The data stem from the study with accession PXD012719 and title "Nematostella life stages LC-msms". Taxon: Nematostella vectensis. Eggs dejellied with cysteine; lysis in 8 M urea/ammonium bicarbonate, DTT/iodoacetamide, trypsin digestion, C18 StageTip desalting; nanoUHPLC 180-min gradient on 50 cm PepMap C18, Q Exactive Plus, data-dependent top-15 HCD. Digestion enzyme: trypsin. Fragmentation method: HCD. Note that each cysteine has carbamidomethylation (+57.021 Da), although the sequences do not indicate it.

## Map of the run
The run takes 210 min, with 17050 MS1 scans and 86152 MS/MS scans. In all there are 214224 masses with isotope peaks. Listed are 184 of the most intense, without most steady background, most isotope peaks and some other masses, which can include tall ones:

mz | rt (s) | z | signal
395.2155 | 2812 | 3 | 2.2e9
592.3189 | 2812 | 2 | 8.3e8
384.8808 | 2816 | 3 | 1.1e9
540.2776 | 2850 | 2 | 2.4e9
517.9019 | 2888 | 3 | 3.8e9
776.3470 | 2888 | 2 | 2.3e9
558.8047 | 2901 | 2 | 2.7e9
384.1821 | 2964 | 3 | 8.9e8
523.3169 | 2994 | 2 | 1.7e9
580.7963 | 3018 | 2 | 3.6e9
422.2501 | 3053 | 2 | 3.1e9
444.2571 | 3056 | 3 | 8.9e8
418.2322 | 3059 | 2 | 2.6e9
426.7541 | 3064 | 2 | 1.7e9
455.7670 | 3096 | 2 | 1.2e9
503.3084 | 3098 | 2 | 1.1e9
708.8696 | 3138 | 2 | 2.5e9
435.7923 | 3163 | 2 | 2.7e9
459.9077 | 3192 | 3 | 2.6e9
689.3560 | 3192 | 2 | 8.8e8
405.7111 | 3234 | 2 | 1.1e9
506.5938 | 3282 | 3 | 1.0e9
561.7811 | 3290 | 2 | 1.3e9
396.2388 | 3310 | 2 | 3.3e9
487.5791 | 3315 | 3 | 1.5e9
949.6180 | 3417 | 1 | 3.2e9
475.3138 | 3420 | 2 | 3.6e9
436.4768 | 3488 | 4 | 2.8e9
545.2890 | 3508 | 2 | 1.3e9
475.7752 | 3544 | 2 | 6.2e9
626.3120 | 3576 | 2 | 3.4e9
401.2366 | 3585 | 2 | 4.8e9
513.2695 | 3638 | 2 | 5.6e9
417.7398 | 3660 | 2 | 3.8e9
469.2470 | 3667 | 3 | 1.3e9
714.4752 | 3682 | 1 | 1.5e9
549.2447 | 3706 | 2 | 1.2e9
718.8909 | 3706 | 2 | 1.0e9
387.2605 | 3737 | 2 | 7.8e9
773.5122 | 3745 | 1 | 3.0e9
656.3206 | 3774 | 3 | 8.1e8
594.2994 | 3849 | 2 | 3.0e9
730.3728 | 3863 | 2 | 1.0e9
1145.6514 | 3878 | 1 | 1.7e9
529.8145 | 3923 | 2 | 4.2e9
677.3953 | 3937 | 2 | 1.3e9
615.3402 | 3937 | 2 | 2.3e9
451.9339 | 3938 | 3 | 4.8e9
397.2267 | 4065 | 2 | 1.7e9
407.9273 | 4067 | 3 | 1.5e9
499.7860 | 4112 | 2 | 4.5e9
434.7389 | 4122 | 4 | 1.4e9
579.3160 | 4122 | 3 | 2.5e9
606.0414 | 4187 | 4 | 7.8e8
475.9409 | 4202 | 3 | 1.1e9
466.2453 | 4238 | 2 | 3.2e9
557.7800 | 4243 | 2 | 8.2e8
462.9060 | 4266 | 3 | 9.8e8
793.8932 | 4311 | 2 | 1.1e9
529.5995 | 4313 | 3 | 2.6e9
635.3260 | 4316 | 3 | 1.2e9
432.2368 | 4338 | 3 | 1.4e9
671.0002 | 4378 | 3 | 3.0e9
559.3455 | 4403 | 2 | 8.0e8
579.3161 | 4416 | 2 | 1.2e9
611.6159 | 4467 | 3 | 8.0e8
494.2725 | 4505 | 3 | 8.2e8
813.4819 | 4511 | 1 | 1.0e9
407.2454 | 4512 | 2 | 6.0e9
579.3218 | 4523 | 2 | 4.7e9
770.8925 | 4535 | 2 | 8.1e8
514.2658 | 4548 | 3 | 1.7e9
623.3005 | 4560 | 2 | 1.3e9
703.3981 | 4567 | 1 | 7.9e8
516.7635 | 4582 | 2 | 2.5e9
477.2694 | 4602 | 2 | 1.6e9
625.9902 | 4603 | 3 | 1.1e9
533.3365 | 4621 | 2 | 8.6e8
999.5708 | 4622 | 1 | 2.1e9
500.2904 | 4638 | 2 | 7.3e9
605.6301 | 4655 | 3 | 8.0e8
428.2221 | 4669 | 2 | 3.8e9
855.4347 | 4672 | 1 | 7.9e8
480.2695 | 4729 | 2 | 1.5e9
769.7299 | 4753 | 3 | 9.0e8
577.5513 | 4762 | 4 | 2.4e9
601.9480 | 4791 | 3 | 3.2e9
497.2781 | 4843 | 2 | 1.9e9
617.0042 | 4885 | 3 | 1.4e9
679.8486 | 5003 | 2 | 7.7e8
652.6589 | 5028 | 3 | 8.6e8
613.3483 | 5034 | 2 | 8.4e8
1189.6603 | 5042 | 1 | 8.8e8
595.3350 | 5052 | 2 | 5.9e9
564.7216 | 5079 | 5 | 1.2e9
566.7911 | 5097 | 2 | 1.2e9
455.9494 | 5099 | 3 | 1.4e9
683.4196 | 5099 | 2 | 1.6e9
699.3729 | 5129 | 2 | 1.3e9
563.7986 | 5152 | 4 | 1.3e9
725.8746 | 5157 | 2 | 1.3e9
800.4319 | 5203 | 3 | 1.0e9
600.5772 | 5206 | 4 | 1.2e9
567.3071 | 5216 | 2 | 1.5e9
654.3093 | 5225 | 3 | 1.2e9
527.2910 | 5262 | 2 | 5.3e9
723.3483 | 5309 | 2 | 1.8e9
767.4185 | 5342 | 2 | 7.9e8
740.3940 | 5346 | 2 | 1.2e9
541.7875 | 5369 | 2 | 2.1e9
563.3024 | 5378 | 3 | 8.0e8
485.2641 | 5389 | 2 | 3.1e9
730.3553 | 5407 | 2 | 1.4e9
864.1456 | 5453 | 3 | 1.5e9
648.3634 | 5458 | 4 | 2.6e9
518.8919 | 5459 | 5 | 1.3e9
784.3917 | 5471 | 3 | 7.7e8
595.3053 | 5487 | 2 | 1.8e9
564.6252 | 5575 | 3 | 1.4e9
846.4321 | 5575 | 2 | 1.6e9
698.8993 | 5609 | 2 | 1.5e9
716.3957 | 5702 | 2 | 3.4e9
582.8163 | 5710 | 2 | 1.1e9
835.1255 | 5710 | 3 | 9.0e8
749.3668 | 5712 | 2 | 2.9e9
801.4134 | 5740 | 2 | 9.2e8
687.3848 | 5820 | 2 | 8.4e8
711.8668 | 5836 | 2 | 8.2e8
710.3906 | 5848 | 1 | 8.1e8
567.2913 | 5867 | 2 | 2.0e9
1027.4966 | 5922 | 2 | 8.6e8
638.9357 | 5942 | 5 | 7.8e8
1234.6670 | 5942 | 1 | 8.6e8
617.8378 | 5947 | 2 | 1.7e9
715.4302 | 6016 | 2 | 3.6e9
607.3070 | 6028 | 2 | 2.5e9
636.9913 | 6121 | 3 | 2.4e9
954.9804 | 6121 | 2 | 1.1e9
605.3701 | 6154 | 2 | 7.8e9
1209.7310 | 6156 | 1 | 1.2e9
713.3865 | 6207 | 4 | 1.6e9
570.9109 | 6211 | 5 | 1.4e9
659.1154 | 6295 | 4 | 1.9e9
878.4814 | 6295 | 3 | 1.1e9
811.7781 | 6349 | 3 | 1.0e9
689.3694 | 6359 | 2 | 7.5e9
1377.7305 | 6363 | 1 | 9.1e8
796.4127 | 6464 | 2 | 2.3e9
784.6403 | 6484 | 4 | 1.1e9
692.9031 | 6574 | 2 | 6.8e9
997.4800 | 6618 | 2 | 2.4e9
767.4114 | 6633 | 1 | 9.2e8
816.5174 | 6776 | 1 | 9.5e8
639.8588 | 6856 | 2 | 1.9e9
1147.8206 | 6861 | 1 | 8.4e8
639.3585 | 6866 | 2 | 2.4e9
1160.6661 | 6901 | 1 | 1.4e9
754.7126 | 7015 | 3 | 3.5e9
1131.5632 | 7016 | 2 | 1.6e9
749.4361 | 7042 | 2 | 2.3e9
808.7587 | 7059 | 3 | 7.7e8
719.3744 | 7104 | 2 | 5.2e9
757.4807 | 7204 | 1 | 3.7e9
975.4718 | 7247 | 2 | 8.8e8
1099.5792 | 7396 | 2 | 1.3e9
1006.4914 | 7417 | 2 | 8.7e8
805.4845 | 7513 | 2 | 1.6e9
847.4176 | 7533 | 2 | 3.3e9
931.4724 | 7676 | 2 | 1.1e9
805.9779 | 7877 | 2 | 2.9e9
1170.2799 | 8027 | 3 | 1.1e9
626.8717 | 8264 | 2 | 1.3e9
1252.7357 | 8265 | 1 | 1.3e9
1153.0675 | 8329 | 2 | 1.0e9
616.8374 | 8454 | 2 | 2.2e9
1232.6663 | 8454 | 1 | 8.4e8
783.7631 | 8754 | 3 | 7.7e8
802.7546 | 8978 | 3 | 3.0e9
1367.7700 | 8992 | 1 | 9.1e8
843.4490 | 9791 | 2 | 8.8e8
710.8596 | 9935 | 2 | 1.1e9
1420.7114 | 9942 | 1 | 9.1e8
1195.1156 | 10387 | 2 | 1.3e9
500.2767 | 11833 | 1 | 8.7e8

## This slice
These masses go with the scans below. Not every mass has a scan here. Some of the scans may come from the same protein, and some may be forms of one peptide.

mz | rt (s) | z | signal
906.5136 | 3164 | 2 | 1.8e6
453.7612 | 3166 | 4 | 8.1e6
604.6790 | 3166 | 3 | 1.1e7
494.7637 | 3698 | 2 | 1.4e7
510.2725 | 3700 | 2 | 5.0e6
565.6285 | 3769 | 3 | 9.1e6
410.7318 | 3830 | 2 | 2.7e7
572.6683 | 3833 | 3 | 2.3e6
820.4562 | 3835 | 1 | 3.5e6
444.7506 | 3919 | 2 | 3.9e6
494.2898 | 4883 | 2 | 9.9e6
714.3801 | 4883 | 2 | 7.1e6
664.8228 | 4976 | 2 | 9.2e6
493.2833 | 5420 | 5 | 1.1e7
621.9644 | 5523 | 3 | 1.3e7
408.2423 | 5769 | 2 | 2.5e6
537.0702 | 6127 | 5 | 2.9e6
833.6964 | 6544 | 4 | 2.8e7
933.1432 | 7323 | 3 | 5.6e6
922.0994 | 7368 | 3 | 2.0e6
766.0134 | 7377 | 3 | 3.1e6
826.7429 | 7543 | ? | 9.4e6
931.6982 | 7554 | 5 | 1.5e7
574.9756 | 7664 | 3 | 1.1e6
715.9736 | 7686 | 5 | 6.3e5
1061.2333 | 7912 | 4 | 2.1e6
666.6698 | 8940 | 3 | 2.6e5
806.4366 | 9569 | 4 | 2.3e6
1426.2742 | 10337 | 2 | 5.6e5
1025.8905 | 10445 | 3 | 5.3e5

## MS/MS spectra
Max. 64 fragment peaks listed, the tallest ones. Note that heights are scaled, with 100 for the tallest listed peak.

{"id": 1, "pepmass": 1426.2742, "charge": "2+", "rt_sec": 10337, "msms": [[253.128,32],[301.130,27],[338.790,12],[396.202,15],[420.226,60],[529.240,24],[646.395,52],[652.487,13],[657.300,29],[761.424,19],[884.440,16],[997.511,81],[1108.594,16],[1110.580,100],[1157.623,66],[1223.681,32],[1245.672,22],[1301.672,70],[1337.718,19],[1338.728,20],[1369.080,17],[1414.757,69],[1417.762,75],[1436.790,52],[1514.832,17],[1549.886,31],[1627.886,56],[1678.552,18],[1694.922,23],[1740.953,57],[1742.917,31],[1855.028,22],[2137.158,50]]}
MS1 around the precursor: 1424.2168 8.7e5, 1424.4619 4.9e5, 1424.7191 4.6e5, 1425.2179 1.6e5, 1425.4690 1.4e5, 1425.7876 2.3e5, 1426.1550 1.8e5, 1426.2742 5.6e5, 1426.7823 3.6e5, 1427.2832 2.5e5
Best candidate: HYLDQLNLILNVLGSPIADDLLCIK with an M+1 precursor
ID confidence: 0.99
From: Mitogen-activated protein kinase (NEMVEDRAFT_v1g116697, A7SFQ0)
Assignments: 420.226 is y3, 646.395 is y5, 761.424 is y6, 1157.623 is y10, 1301.672 is y12, 1414.757 is y13, 1627.886 is y15, 1740.953 is y16, 301.130 is b2, 529.240 is b4, 657.300 is b5, 997.511 is b8, 1110.580 is b9, 1223.681 is b10, 1337.718 is b11, 1436.790 is b12, 1549.886 is b13, 396.202 is b3-H2O, 1338.728 is b11 isotope

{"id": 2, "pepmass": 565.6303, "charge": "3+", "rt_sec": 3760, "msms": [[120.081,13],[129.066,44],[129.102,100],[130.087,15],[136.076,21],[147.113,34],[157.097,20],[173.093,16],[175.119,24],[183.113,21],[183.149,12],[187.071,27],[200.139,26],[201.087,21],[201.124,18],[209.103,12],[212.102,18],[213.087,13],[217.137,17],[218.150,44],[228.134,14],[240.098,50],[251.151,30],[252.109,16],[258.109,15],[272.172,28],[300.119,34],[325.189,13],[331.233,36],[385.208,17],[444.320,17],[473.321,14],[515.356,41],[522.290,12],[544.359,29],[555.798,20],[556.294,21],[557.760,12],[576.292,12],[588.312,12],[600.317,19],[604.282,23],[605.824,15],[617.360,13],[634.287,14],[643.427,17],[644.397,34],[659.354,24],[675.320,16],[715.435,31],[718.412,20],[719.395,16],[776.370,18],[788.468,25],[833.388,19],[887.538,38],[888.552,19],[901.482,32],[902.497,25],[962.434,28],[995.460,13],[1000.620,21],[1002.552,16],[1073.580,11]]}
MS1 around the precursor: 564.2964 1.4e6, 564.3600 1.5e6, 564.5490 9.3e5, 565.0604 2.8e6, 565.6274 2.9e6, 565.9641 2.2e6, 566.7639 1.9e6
Best candidate: no reliable match

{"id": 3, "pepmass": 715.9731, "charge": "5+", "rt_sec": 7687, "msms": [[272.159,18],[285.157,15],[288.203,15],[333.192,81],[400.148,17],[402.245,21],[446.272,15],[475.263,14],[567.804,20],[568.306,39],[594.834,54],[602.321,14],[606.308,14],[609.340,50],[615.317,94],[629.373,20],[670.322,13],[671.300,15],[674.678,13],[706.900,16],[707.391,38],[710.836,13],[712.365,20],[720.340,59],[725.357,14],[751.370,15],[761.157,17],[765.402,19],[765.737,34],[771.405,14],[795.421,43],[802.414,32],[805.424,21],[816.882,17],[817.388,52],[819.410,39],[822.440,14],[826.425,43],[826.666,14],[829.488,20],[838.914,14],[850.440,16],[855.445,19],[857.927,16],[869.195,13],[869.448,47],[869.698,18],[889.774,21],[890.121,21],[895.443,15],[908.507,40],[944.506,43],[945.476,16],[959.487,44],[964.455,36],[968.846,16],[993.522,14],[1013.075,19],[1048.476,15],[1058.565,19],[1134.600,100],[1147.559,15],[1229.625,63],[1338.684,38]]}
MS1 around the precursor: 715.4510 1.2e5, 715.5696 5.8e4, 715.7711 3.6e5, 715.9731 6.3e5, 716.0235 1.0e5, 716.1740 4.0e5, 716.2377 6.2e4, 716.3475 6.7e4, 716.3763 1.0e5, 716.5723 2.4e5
Best candidate: TGIMMHYVDIGHGHPIILLHGFPELWYIWK with an M+2 precursor
ID confidence: 0.90
From: AB hydrolase-1 domain-containing protein (NEMVEDRAFT_v1g237970, A7RFZ6)
Assignments: 333.192 is y2, 446.272 is y3, 609.340 is y4, 795.421 is y5, 908.507 is y6, 1134.600 is y8, 567.804 is y8++, 1338.684 is y10, 1013.075 is y16++, 272.159 is b3, 671.300 is b6, 993.522 is b18++, 400.148 is int MMH, 802.414 is int PELWYI, 568.306 is y8++ isotope

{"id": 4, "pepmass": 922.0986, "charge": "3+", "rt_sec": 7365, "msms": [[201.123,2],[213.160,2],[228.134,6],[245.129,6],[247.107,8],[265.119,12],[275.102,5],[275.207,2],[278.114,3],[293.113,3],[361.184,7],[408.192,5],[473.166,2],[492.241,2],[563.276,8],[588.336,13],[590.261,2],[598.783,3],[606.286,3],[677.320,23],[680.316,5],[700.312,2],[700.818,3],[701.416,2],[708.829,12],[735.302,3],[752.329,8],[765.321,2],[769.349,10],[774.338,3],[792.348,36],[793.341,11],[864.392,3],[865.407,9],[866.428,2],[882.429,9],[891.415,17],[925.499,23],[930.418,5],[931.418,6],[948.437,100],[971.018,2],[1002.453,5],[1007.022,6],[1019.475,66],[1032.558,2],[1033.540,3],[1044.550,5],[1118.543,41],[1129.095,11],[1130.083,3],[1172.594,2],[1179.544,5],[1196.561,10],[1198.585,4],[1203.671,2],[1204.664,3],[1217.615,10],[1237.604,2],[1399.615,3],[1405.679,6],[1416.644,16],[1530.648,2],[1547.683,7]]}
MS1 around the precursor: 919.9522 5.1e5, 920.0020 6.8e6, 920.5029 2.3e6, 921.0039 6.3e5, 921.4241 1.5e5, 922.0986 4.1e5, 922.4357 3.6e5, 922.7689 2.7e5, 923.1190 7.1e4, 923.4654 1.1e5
Best candidate: YTNLNYIGEGAYGMVVAGVDNTTGER
ID confidence: 0.99
From: Mitogen-activated protein kinase (NEMVEDRAFT_v1g116697, A7SFQ0)
Assignments: 361.184 is y3, 563.276 is y5, 677.320 is y6, 792.348 is y7, 891.415 is y8, 948.437 is y9, 1019.475 is y10, 1118.543 is y11, 1217.615 is y12, 1405.679 is y14, 265.119 is b2, 492.241 is b4, 606.286 is b5, 769.349 is b6, 882.429 is b7, 1196.561 is b11, 1416.644 is b13, 1547.683 is b14, 774.338 is y7-H2O, 930.418 is y9-H2O, 931.418 is y9-NH3, 1002.453 is y10-NH3, 247.107 is b2-H2O, 752.329 is b6-NH3, 865.407 is b7-NH3, 1179.544 is b11-NH3, 1399.615 is b13-NH3, 1530.648 is b14-NH3, 228.134 is int NL, 278.114 is int NY

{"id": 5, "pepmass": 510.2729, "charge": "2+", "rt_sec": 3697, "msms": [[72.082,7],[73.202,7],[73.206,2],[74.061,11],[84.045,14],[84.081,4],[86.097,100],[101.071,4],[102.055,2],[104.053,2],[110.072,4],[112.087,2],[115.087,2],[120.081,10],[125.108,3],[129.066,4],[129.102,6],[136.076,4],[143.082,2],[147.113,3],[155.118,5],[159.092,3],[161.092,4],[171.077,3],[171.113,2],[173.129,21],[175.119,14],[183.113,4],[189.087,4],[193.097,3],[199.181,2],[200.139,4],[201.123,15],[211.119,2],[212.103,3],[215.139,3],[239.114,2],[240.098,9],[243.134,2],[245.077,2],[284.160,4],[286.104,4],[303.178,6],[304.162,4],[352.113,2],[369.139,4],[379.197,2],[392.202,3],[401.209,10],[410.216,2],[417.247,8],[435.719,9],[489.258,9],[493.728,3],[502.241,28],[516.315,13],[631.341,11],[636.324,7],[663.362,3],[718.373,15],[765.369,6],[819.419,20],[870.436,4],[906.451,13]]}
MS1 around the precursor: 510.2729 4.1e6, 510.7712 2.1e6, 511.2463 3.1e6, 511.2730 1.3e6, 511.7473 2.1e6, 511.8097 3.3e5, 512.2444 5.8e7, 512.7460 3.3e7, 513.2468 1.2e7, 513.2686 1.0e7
Best candidate: LSTSDVLER
ID confidence: 0.99
From: AB hydrolase-1 domain-containing protein (NEMVEDRAFT_v1g237970, A7RFZ6)
Assignments: 175.119 is y1, 304.162 is y2, 417.247 is y3, 516.315 is y4, 631.341 is y5, 718.373 is y6, 819.419 is y7, 410.216 is y7++, 906.451 is y8, 201.123 is b2, 401.209 is y7-H2O++, 183.113 is b2-H2O, 284.160 is b3-H2O, 173.129 is a2, 161.092 is int ST-CO, 171.077 is int ST-H2O, 189.087 is int ST, 215.139 is int LE-CO, 243.134 is int LE, 72.082 is imm. V, 74.061 is imm. T, 84.045 is imm. E-H2O, 86.097 is imm. L/I, 102.055 is imm. E, 112.087 is imm. R-NH3

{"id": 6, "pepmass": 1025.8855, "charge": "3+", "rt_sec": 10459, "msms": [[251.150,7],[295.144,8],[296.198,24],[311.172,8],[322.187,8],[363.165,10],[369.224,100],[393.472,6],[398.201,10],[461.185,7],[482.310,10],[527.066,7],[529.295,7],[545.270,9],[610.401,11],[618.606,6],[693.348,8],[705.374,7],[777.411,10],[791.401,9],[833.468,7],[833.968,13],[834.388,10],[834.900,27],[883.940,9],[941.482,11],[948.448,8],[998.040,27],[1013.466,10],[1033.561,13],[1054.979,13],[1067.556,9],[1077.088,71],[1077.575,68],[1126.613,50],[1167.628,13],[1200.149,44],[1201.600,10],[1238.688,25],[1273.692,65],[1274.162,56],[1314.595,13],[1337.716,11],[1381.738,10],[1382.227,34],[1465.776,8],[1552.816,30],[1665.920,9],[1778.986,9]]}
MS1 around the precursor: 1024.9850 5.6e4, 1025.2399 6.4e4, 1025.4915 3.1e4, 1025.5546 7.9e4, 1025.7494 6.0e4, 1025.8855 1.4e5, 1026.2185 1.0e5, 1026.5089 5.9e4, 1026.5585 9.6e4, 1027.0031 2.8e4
Best candidate: ISLSQFFVSASELISNLAEEEGIKLPPR with an M+1 precursor
ID confidence: 0.99
From: AB hydrolase-1 domain-containing protein (NEMVEDRAFT_v1g237970, A7RFZ6)
Assignments: 369.224 is y3, 482.310 is y4, 610.401 is y5, 1167.628 is y10, 1238.688 is y11, 1465.776 is y13, 1552.816 is y14, 1665.920 is y15, 833.468 is y15++, 1778.986 is y16, 998.040 is y18++, 1033.561 is y19++, 1077.088 is y20++, 1126.613 is y21++, 1200.149 is y22++, 1273.692 is y23++, 1337.716 is y24++, 529.295 is b5, 296.198 is b3-H2O, 295.144 is int FF, 363.165 is int SQF, 833.968 is y15++ isotope

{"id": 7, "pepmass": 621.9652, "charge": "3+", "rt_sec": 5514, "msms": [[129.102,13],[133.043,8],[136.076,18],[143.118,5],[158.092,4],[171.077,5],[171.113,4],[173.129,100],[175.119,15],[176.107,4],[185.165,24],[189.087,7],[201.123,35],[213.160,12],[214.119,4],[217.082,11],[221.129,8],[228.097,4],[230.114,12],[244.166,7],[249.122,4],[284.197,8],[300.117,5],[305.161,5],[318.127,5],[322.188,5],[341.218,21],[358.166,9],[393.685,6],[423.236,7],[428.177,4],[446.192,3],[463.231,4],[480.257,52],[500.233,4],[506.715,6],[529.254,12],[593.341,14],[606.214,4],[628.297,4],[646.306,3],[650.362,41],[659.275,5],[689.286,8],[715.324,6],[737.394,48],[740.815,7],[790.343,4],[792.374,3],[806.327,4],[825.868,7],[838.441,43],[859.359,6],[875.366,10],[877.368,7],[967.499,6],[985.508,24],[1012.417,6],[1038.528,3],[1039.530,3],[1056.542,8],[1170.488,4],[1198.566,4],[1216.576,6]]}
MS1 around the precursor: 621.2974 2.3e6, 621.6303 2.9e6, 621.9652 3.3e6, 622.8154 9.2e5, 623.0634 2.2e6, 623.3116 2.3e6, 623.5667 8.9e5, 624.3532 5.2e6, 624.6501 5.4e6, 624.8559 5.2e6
Best candidate: VIAVYFSAHWCPPCR with an M+1 precursor
ID confidence: 0.99
From: Thioredoxin domain-containing protein (NEMVEDRAFT_v1g246117, A7SM08)
Assignments: 175.119 is y1, 529.254 is y4, 689.286 is y5, 875.366 is y6, 1012.417 is y7, 506.715 is y7++, 1170.488 is y9, 740.815 is y11++, 790.343 is y12++, 825.868 is y13++, 213.160 is b2, 284.197 is b3, 158.092 is y1-NH3, 185.165 is a2, 133.043 is imm. C(cam), 136.076 is imm. Y

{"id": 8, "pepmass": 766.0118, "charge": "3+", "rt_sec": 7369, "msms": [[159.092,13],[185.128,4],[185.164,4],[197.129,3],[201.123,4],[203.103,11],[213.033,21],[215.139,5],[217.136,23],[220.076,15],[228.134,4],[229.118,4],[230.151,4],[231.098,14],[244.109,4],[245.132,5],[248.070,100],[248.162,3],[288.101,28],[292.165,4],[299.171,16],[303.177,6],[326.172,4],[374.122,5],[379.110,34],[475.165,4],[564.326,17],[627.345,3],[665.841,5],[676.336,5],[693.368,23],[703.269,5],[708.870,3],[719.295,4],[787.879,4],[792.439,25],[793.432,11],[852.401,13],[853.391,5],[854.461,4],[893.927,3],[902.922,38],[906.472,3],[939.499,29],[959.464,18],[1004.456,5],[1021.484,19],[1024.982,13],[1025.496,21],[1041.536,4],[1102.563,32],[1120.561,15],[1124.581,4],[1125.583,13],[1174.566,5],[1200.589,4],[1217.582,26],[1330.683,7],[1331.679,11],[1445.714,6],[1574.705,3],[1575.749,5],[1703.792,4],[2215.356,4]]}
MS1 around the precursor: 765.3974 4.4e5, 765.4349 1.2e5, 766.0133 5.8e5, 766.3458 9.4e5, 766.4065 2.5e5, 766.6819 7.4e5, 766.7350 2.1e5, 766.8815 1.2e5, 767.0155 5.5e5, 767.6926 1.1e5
Best candidate: SCMITEEDLDYFVENFRK
ID confidence: 0.99
From: AB hydrolase-1 domain-containing protein (NEMVEDRAFT_v1g237970, A7RFZ6)
Assignments: 564.326 is y4, 693.368 is y5, 792.439 is y6, 939.499 is y7, 1102.563 is y8, 1217.582 is y9, 1330.683 is y10, 665.841 is y10++, 1445.714 is y11, 787.879 is y12++, 1703.792 is y13, 852.401 is y13++, 902.922 is y14++, 959.464 is y15++, 1024.982 is y16++, 248.070 is b2, 379.110 is b3, 676.336 is y5-NH3, 893.927 is y14-H2O++, 220.076 is a2, 197.129 is int IT-H2O, 201.123 is int DL-CO, 203.103 is int TE-CO, 215.139 is int IT, 217.136 is int MI-CO, 229.118 is int DL, 231.098 is int TE, 245.132 is int MI, 374.122 is int EED, 475.165 is int TEED

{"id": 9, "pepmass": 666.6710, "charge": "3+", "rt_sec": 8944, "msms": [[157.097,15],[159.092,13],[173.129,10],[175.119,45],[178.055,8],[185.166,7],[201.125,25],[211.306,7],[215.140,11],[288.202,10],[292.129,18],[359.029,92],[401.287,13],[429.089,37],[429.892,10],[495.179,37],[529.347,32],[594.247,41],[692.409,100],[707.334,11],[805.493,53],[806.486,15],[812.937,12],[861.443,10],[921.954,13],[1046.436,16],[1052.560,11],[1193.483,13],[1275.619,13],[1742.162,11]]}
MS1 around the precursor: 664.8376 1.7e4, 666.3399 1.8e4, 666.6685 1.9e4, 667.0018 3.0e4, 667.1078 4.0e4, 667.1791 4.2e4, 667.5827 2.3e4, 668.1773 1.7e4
Best candidate: (+43.01)-LSNDHICYFLYQILR
ID confidence: 0.75
From: Mitogen-activated protein kinase (NEMVEDRAFT_v1g116697, A7SFQ0), if the peptide is right
Assignments: 175.119 is y1, 288.202 is y2, 401.287 is y3, 529.347 is y4, 692.409 is y5, 805.493 is y6, 157.097 is b1, 1046.436 is b8, 292.129 is int YQ

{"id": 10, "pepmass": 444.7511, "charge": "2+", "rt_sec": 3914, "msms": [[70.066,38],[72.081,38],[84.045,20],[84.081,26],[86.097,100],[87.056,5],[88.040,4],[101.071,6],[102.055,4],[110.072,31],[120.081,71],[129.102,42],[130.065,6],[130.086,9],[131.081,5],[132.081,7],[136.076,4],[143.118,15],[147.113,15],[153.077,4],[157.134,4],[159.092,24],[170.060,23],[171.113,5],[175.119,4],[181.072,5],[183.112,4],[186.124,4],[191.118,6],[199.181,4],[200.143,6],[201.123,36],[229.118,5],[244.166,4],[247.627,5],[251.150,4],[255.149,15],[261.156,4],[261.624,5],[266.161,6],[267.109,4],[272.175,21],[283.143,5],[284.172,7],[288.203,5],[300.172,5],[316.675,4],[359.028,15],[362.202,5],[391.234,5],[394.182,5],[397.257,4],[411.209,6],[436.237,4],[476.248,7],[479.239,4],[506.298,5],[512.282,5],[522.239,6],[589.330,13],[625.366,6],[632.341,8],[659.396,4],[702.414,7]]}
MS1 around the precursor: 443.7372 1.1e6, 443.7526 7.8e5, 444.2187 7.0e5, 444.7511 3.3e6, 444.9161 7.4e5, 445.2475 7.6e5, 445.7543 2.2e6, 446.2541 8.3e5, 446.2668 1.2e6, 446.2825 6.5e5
Best candidate: WLINTNK
ID confidence: 0.99
From: EIF-4F 25 kDa subunit (NEMVEDRAFT_v1g196099, A7REQ6)
Assignments: 147.113 is y1, 261.156 is y2, 362.202 is y3, 476.248 is y4, 589.330 is y5, 702.414 is y6, 300.172 is b2, 129.102 is y1-H2O, 130.086 is y1-NH3, 272.175 is a2, 436.237 is parent-NH3++, 84.081 is imm. K-NH3, 86.097 is imm. L/I, 87.056 is imm. N, 159.092 is imm. W

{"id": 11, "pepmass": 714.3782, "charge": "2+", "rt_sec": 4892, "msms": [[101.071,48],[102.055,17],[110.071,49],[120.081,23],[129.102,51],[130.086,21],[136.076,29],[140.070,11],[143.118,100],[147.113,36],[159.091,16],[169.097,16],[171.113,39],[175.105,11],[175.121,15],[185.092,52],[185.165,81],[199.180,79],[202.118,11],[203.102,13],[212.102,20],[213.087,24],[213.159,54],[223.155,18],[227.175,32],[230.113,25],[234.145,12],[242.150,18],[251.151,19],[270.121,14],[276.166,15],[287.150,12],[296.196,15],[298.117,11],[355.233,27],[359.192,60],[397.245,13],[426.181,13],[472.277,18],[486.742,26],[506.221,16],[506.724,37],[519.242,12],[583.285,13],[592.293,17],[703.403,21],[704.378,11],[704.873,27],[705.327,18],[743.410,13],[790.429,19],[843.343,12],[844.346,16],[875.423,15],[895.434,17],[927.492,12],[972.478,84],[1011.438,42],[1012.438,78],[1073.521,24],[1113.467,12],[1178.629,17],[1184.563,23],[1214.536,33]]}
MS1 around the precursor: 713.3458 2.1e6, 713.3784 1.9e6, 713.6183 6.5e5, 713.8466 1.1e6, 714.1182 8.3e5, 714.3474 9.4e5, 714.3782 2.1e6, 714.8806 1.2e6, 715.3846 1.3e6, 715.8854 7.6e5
Best candidate: IIQTPGLWENEK
ID confidence: 0.99
From: small monomeric GTPase (NEMVEDRAFT_v1g184492, A7S1E6)
Assignments: 147.113 is y1, 519.242 is y4, 875.423 is y7, 972.478 is y8, 486.742 is y8++, 1073.521 is y9, 227.175 is b2, 355.233 is b3, 129.102 is y1-H2O, 130.086 is y1-NH3, 1184.563 is y10-NH3, 592.293 is y10-H2O++, 199.180 is a2, 583.285 is int PGLWE, 101.071 is imm. Q, 102.055 is imm. E, 159.091 is imm. W

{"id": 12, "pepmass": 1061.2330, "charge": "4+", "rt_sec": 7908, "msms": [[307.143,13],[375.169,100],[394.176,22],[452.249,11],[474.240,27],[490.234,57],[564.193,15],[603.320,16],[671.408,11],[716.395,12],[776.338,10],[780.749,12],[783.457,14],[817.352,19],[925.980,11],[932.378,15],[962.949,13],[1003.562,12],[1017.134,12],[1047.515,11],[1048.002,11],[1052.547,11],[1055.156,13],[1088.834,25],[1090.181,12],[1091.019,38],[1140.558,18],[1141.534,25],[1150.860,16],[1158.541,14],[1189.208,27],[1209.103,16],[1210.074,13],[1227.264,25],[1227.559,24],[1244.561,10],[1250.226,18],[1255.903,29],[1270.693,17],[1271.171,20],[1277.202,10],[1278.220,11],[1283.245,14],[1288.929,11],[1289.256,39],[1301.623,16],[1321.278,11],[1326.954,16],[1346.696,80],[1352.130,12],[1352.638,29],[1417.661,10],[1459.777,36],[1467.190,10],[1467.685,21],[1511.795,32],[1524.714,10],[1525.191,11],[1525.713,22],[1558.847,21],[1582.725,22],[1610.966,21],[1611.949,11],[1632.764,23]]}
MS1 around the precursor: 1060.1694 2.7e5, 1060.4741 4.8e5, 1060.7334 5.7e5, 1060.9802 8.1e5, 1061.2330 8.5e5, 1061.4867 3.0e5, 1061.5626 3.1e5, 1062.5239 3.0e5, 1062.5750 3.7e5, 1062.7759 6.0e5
Best candidate: TCIVSNNWTDDTETGQHVSGLSLIRPYFDDFFESCK with an M+3 precursor
ID confidence: 0.70
Alternatives: TCIVSN(+0.98)NWTDDTETGQHVSGLSLIRPYFDDFFESCK with an M+2 precursor (confidence 0.10); TCIVSNN(+0.98)WTDDTETGQHVSGLSLIRPYFDDFFESCK with an M+2 precursor (confidence 0.10)
The 1 Da shift has two readings: isotope or deamidation.
From: AB hydrolase-1 domain-containing protein (NEMVEDRAFT_v1g237970, A7RFZ6)
Assignments (top candidate): 307.143 is y2, 394.176 is y3, 817.352 is y6, 932.378 is y7, 1047.515 is y17++, 1091.019 is y18++, 1140.558 is y19++, 1209.103 is y20++, 1301.623 is y22++, 1352.130 is y23++, 1467.190 is y25++, 1524.714 is y26++, 1055.156 is y27+++, 1632.764 is y28++, 1088.834 is y28+++, 1150.860 is y29+++, 1255.903 is y32+++, 1288.929 is y33+++, 375.169 is b3, 474.240 is b4, 1141.534 is b30+++, 1289.256 is y33+++ isotope, 1352.638 is y23++ isotope, 1467.685 is y25++ isotope

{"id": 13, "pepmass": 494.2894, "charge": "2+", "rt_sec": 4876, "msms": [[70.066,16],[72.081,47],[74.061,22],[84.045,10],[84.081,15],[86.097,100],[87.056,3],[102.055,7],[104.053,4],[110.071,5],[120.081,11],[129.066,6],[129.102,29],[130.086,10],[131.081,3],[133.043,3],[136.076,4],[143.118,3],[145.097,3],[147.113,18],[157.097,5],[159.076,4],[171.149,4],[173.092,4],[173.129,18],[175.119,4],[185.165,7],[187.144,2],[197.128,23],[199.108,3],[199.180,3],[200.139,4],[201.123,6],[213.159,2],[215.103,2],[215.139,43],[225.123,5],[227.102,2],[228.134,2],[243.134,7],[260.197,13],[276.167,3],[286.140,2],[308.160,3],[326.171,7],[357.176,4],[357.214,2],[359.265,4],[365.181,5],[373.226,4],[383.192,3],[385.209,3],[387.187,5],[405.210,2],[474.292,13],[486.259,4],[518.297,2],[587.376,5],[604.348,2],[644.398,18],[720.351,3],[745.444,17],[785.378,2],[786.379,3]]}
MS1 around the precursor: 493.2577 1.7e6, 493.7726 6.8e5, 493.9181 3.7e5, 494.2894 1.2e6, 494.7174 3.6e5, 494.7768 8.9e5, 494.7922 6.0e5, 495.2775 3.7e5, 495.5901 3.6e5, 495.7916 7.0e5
Best candidate: EITGIDVLK
ID confidence: 0.99
From: AB hydrolase-1 domain-containing protein (NEMVEDRAFT_v1g237970, A7RFZ6)
Assignments: 147.113 is y1, 260.197 is y2, 359.265 is y3, 474.292 is y4, 587.376 is y5, 644.398 is y6, 745.444 is y7, 373.226 is y7++, 243.134 is b2, 129.102 is y1-H2O, 130.086 is y1-NH3, 225.123 is b2-H2O, 326.171 is b3-H2O, 383.192 is b4-H2O, 102.055 is a1, 215.139 is a2, 131.081 is int TG-CO, 159.076 is int TG, 185.165 is int VL-CO, 213.159 is int VL, 215.103 is int DV, 286.140 is int GID, 385.209 is int GIDV, 387.187 is int TGID, 72.081 is imm. V, 74.061 is imm. T, 84.045 is imm. E-H2O, 84.081 is imm. K-NH3, 86.097 is imm. L/I

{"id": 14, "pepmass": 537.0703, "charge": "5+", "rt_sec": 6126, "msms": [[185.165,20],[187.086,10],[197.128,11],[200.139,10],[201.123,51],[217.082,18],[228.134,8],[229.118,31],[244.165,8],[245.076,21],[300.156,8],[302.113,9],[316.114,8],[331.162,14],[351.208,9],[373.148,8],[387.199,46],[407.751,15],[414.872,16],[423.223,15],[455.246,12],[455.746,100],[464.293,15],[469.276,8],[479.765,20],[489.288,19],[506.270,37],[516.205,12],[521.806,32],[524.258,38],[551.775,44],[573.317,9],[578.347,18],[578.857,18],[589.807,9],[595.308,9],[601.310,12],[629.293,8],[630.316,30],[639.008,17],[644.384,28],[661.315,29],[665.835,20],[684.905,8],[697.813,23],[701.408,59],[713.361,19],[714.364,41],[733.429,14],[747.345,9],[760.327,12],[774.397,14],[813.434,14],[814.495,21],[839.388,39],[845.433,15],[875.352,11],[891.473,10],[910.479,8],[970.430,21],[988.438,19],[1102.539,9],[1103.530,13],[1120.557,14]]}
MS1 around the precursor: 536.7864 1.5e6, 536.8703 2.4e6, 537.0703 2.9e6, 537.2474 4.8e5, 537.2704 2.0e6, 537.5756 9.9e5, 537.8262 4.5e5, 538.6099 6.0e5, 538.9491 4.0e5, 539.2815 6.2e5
Best candidate: QVAVIGHDWGGMVAWDLALHHPDR with an M+1 precursor
ID confidence: 0.90
From: AB hydrolase-1 domain-containing protein (NEMVEDRAFT_v1g237970, A7RFZ6)
Assignments: 387.199 is y3, 524.258 is y4, 661.315 is y5, 331.162 is y5++, 774.397 is y6, 845.433 is y7, 423.223 is y7++, 479.765 is y8++, 630.316 is y10++, 665.835 is y11++, 228.134 is b2, 1120.557 is b11, 1102.539 is b11-H2O, 1103.530 is b11-NH3, 551.775 is b11-H2O++, 200.139 is a2, 300.156 is int DLA, 373.148 is int AWD

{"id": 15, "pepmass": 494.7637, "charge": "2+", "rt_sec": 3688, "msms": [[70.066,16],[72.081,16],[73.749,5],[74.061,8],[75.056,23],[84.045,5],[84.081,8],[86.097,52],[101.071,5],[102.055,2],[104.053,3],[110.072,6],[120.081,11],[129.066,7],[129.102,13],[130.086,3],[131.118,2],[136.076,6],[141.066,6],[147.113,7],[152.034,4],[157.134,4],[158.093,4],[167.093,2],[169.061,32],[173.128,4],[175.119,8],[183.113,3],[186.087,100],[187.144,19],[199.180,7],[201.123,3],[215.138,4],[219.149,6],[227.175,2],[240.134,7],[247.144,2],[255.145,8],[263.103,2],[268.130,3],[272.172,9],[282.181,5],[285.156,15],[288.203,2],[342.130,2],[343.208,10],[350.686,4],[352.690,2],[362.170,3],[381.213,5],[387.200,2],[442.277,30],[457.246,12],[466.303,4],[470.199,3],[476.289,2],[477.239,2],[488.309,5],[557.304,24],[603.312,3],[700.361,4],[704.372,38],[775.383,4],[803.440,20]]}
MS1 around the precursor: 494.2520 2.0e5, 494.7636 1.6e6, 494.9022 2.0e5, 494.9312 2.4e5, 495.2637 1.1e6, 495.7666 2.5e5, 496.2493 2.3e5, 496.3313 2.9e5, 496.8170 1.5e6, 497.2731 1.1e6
Best candidate: GQVFDVAPR
ID confidence: 0.99
From: Mitogen-activated protein kinase (NEMVEDRAFT_v1g116697, A7SFQ0)
Assignments: 175.119 is y1, 272.172 is y2, 343.208 is y3, 442.277 is y4, 557.304 is y5, 704.372 is y6, 352.690 is y6++, 803.440 is y7, 186.087 is b2, 285.156 is b3, 255.145 is y2-NH3, 457.246 is y8-H2O++, 169.061 is b2-NH3, 268.130 is b3-NH3, 158.093 is a2, 219.149 is int VF-CO, 247.144 is int VF, 263.103 is int FD, 362.170 is int VFD, 70.066 is imm. P, 72.081 is imm. V, 84.045 is imm. Q-NH3, 101.071 is imm. Q, 120.081 is imm. F

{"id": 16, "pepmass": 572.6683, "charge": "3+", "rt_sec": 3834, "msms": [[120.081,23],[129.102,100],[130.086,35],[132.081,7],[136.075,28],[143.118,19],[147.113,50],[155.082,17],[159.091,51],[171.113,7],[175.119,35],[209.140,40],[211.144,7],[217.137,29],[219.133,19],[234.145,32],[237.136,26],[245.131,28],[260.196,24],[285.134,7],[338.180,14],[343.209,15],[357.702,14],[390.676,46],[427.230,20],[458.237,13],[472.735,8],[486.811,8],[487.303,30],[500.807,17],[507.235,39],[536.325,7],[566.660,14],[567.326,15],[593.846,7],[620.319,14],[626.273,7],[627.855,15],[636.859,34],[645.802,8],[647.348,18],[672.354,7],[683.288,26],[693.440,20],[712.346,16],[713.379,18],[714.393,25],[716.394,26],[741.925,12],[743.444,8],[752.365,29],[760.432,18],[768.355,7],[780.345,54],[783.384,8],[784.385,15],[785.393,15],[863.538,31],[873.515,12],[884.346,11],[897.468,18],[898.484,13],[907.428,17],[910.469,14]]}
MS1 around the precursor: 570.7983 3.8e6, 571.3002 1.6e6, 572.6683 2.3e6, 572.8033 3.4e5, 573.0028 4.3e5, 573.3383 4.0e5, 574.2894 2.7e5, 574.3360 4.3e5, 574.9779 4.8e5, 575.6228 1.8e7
Best candidate: RPIGIGVLGHANSPLSK
ID confidence: 0.99
From: UPF0669 protein v1g209471 (v1g209471, A7SAZ1)
Assignments: 147.113 is y1, 234.145 is y2, 716.394 is y7, 427.230 is y8++, 910.469 is y9, 693.440 is b7, 863.538 is b9, 500.807 is b10++, 536.325 is b11++, 636.859 is b13++, 741.925 is b15++, 129.102 is y1-H2O, 130.086 is y1-NH3, 237.136 is b2-NH3, 175.119 is b3-H2O++, 627.855 is b13-H2O++, 566.660 is parent-H2O+++

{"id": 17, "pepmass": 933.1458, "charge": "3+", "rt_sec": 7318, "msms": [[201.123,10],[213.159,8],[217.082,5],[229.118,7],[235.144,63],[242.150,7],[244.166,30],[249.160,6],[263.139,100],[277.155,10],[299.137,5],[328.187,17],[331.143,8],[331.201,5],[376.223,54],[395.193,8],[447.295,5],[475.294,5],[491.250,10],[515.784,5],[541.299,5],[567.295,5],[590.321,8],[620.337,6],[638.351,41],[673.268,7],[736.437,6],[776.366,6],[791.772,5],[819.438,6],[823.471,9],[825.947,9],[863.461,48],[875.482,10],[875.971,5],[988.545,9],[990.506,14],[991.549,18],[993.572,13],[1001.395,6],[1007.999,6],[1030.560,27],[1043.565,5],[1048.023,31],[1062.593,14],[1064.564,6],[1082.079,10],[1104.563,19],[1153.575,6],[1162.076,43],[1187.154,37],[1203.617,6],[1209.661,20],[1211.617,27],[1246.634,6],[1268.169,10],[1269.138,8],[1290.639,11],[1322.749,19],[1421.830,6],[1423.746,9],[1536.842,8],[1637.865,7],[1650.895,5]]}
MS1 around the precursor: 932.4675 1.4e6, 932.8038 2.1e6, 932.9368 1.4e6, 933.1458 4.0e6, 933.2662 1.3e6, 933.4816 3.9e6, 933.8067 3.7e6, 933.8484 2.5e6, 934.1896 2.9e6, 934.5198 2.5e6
Best candidate: VYLVDIDDDVNDVLFAKPQPPAEPK
ID confidence: 0.99
From: Methyltransferase domain-containing protein (NEMVEDRAFT_v1g238725, A7RJC9)
Assignments: 244.166 is y2, 541.299 is y5, 638.351 is y6, 863.461 is y8, 991.549 is y9, 1062.593 is y10, 1209.661 is y11, 1322.749 is y12, 1421.830 is y13, 1536.842 is y14, 1650.895 is y15, 825.947 is y15++, 875.482 is y16++, 990.506 is y18++, 1048.023 is y19++, 1104.563 is y20++, 1162.076 is y21++, 1211.617 is y22++, 263.139 is b2, 376.223 is b3, 475.294 is b4, 590.321 is b5, 620.337 is y6-H2O, 1153.575 is y21-NH3++, 1007.999 is b18-NH3++, 1269.138 is b23-NH3++, 235.144 is a2, 447.295 is a4, 201.123 is int DI-CO, 213.159 is int LV, 229.118 is int DI, 249.160 is int YL-CO, 277.155 is int YL, 328.187 is int LVD, 395.193 is int PPAE, 491.250 is int YLVD

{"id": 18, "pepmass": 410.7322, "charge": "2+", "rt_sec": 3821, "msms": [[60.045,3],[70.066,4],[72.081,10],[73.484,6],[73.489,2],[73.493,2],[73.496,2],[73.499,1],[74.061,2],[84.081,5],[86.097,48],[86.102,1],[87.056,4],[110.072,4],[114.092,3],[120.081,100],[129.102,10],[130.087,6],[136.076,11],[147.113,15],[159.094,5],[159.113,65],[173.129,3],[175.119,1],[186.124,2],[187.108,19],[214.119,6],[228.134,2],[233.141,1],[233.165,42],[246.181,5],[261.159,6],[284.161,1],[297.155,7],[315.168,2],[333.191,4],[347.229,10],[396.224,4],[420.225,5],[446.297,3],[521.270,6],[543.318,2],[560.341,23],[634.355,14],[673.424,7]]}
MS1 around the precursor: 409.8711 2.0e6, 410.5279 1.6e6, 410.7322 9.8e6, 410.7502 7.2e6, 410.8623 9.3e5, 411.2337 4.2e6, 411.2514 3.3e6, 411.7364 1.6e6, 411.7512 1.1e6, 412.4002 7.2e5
Best candidate: SVLTSWK
ID confidence: 0.98
From: Thioredoxin domain-containing protein (NEMVEDRAFT_v1g246117, A7SM08)
Assignments: 147.113 is y1, 333.191 is y2, 420.225 is y3, 521.270 is y4, 634.355 is y5, 187.108 is b2, 129.102 is y1-H2O, 130.087 is y1-NH3, 60.045 is a1, 159.113 is a2, 72.081 is imm. V, 74.061 is imm. T, 84.081 is imm. K-NH3, 86.097 is imm. L/I, 159.094 is imm. W

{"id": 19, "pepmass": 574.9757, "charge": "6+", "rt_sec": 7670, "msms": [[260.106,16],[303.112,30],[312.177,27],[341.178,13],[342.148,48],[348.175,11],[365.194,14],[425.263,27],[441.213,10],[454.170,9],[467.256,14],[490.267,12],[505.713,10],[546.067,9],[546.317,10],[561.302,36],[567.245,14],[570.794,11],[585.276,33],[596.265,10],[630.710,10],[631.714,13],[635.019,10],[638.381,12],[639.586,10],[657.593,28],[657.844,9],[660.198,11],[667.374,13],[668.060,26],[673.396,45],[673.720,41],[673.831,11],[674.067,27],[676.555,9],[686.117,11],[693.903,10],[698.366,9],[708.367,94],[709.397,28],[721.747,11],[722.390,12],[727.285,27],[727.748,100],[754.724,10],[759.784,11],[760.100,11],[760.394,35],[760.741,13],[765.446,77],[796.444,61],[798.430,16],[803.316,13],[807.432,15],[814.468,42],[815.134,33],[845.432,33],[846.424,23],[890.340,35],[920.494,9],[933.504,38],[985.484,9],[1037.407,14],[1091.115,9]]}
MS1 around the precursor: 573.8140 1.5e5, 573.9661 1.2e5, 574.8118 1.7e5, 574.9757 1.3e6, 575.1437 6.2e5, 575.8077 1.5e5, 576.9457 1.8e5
Best candidate: LSNDHICYFLYQILRGLKYIHSANVLHR with an M+1 precursor
ID confidence: 0.90
From: Mitogen-activated protein kinase (NEMVEDRAFT_v1g116697, A7SFQ0)
Assignments: 312.177 is y2, 425.263 is y3, 638.381 is y5, 709.397 is y6, 796.444 is y7, 933.504 is y8, 467.256 is y8++, 630.710 is y16+++, 673.396 is y17+++, 1091.115 is y18++, 727.748 is y18+++, 765.446 is y19+++, 814.468 is y20+++, 567.245 is b5, 454.170 is int SNDH

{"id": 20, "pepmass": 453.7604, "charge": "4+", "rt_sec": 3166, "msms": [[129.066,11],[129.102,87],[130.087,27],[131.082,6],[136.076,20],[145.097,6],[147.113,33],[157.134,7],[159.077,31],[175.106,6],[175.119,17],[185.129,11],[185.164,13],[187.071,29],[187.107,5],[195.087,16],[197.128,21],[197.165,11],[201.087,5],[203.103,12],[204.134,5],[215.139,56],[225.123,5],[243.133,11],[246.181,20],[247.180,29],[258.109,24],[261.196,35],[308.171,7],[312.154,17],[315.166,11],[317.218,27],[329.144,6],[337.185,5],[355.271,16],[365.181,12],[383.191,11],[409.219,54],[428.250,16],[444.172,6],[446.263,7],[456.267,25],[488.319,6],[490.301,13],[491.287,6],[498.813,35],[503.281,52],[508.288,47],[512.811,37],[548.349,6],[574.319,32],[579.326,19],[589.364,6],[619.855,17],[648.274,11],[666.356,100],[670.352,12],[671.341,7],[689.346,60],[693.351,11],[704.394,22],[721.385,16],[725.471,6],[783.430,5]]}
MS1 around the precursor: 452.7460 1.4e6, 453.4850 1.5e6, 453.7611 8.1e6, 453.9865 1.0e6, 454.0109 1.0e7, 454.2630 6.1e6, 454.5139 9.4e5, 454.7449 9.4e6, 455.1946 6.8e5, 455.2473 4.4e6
Best candidate: KLLNQKGELVDAGEAVK
ID confidence: 0.99
From: Thioredoxin domain-containing protein (NEMVEDRAFT_v1g246117, A7SM08)
Assignments: 147.113 is y1, 246.181 is y2, 317.218 is y3, 446.263 is y4, 503.281 is y5, 574.319 is y6, 689.346 is y7, 355.271 is b3, 725.471 is b6, 456.267 is b8++, 512.811 is b9++, 619.855 is b11++, 129.102 is y1-H2O, 130.087 is y1-NH3, 428.250 is y4-H2O, 671.341 is y7-H2O, 258.109 is int AGE, 315.166 is int KGE, 329.144 is int AGEA

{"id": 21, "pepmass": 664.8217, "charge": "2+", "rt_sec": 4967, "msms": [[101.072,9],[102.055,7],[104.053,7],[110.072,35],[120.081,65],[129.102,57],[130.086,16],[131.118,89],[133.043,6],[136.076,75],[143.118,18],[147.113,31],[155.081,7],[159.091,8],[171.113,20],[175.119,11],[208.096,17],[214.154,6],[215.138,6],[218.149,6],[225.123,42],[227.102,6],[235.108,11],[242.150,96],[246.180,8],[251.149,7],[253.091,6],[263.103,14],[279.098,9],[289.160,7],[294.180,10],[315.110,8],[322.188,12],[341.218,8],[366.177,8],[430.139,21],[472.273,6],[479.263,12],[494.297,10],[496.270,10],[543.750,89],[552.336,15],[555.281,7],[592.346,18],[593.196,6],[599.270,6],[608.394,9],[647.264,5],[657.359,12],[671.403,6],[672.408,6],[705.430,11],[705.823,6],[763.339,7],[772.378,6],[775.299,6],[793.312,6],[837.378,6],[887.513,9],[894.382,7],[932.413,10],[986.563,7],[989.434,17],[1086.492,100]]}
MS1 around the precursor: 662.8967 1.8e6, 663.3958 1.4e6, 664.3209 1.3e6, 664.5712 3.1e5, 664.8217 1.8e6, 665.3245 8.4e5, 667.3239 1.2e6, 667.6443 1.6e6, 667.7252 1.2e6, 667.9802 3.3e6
Best candidate: LQPGCDYSLFK with an M+1 precursor
ID confidence: 0.99
From: EIF-4F 25 kDa subunit (NEMVEDRAFT_v1g196099, A7REQ6)
Assignments: 147.113 is y1, 294.180 is y2, 494.297 is y4, 657.359 is y5, 932.413 is y7, 989.434 is y8, 1086.492 is y9, 543.750 is y9++, 242.150 is b2, 129.102 is y1-H2O, 130.086 is y1-NH3, 599.270 is y10-NH3++, 225.123 is b2-NH3, 214.154 is a2, 155.081 is int PG, 279.098 is int DY, 315.110 is int PGC, 430.139 is int PGCD, 101.072 is imm. Q, 120.081 is imm. F, 133.043 is imm. C(cam), 136.076 is imm. Y

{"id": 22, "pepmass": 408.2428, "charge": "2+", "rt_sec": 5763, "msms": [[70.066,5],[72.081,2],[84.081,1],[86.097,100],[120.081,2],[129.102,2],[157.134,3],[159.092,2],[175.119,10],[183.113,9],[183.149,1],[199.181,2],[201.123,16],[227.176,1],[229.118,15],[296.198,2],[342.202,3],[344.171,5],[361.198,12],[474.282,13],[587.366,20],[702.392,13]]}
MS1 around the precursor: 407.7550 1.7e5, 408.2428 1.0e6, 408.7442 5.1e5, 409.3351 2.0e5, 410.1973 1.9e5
Best candidate: LDIGRNK
ID confidence: 0.30
From: Uncharacterized protein (NEMVEDRAFT_v1g209146, A7SA74), if the peptide is right
Assignments: 474.282 is y4, 587.366 is y5, 702.392 is y6, 229.118 is b2, 342.202 is b3, 129.102 is y1-H2O, 201.123 is a2, 84.081 is imm. K-NH3, 86.097 is imm. L/I

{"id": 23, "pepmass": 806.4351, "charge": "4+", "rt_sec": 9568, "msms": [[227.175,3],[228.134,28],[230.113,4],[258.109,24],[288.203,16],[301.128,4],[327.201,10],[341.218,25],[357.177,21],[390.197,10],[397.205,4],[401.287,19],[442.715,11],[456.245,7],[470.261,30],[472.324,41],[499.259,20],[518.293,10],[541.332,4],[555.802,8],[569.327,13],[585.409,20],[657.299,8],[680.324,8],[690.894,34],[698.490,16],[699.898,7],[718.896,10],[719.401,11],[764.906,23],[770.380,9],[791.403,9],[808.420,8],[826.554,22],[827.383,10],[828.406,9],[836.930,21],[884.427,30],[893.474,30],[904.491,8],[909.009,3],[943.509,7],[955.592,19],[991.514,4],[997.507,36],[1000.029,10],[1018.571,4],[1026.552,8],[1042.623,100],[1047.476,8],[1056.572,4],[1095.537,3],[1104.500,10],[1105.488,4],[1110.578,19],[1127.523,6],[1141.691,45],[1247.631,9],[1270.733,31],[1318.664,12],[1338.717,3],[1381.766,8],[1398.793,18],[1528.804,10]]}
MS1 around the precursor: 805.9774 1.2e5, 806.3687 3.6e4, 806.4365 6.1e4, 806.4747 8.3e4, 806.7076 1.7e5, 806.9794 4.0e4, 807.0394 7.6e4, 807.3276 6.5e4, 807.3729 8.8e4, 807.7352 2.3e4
Best candidate: HYLDQLNLILNVLGSPIADDLLCIKNEK with an M+1 precursor
ID confidence: 0.99
From: Mitogen-activated protein kinase (NEMVEDRAFT_v1g116697, A7SFQ0)
Assignments: 390.197 is y3, 518.293 is y4, 791.403 is y6, 904.491 is y7, 1247.631 is y10, 1318.664 is y11, 1528.804 is y13, 764.906 is y13++, 808.420 is y14++, 836.930 is y15++, 893.474 is y16++, 1000.029 is y18++, 1056.572 is y19++, 301.128 is b2, 657.299 is b5, 770.380 is b6, 884.427 is b7, 442.715 is b7++, 997.507 is b8, 499.259 is b8++, 555.802 is b9++, 718.896 is b12++, 991.514 is y18-NH3++, 327.201 is int LNV, 341.218 is int LNL, 357.177 is int LDQ, 397.205 is int PIAD, 470.261 is int LDQL, 719.401 is b12++ isotope

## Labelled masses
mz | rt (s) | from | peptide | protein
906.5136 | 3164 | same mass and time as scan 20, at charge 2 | KLLNQKGELVDAGEAVK | Thioredoxin domain-containing protein (A7SM08)
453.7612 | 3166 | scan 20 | KLLNQKGELVDAGEAVK | Thioredoxin domain-containing protein (A7SM08)
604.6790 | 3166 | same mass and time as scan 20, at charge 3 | KLLNQKGELVDAGEAVK | Thioredoxin domain-containing protein (A7SM08)
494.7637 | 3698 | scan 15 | GQVFDVAPR | Mitogen-activated protein kinase (A7SFQ0)
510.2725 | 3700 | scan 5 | LSTSDVLER | AB hydrolase-1 domain-containing protein (A7RFZ6)
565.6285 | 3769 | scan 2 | no label | -
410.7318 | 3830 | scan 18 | SVLTSWK | Thioredoxin domain-containing protein (A7SM08)
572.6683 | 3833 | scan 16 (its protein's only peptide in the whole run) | RPIGIGVLGHANSPLSK | v1g209471 (rests on one peptide)
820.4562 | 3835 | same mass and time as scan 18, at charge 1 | SVLTSWK | Thioredoxin domain-containing protein (A7SM08)
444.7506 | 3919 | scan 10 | WLINTNK | EIF-4F 25 kDa subunit (A7REQ6)
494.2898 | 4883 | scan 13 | EITGIDVLK | AB hydrolase-1 domain-containing protein (A7RFZ6)
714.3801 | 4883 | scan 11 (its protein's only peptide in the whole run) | IIQTPGLWENEK | small monomeric GTPase (A7S1E6) (rests on one peptide)
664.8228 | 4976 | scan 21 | LQPGCDYSLFK with an M+1 precursor | EIF-4F 25 kDa subunit (A7REQ6)
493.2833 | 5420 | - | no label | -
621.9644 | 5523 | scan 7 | VIAVYFSAHWCPPCR with an M+1 precursor | Thioredoxin domain-containing protein (A7SM08)
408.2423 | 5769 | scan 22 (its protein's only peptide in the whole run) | LDIGRNK (only a guess) | Uncharacterized protein (A7SA74), if the peptide is right (rests on one peptide)
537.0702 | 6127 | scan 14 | QVAVIGHDWGGMVAWDLALHHPDR with an M+1 precursor | AB hydrolase-1 domain-containing protein (A7RFZ6)
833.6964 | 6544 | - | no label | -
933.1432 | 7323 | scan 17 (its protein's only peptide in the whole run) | VYLVDIDDDVNDVLFAKPQPPAEPK | Methyltransferase domain-containing protein (A7RJC9) (rests on one peptide)
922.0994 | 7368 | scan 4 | YTNLNYIGEGAYGMVVAGVDNTTGER | Mitogen-activated protein kinase (A7SFQ0)
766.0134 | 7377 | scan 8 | SCMITEEDLDYFVENFRK | AB hydrolase-1 domain-containing protein (A7RFZ6)
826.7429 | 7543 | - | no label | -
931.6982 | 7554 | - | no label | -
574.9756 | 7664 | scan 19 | LSNDHICYFLYQILRGLKYIHSANVLHR with an M+1 precursor | Mitogen-activated protein kinase (A7SFQ0)
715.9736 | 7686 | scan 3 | TGIMMHYVDIGHGHPIILLHGFPELWYIWK with an M+2 precursor | AB hydrolase-1 domain-containing protein (A7RFZ6)
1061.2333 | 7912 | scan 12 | TCIVSNNWTDDTETGQHVSGLSLIRPYFDDFFESCK with an M+3 precursor (uncertain) | AB hydrolase-1 domain-containing protein (A7RFZ6)
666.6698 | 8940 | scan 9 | (+43.01)-LSNDHICYFLYQILR (uncertain) | Mitogen-activated protein kinase (A7SFQ0), if the peptide is right
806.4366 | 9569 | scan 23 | HYLDQLNLILNVLGSPIADDLLCIKNEK with an M+1 precursor | Mitogen-activated protein kinase (A7SFQ0)
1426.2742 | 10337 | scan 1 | HYLDQLNLILNVLGSPIADDLLCIK with an M+1 precursor | Mitogen-activated protein kinase (A7SFQ0)
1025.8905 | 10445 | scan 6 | ISLSQFFVSASELISNLAEEEGIKLPPR with an M+1 precursor | AB hydrolase-1 domain-containing protein (A7RFZ6)

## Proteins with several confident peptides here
- Scans 1, 4, 15, 19 and 23: 5 peptides of Mitogen-activated protein kinase (NEMVEDRAFT_v1g116697, A7SFQ0). These scans cover residues 12-46, 117-144 and 228-255 of its 347 residues. Scan 9 may belong here too.
- Scans 3, 5, 6, 8, 12, 13 and 14: 7 peptides of AB hydrolase-1 domain-containing protein (NEMVEDRAFT_v1g237970, A7RFZ6). These scans cover residues 56-83, 117-152, 212-220, 241-270, 320-343, 412-420 and 434-451 of its 548 residues.
- Scans 7, 18 and 20: 3 peptides of Thioredoxin domain-containing protein (NEMVEDRAFT_v1g246117, A7SM08). These scans cover residues 19-35, 38-52 and 150-156 of its 159 residues.
- Scans 10 and 21: 2 peptides of EIF-4F 25 kDa subunit (NEMVEDRAFT_v1g196099, A7REQ6). These scans cover residues 51-61 and 79-85 of its 183 residues.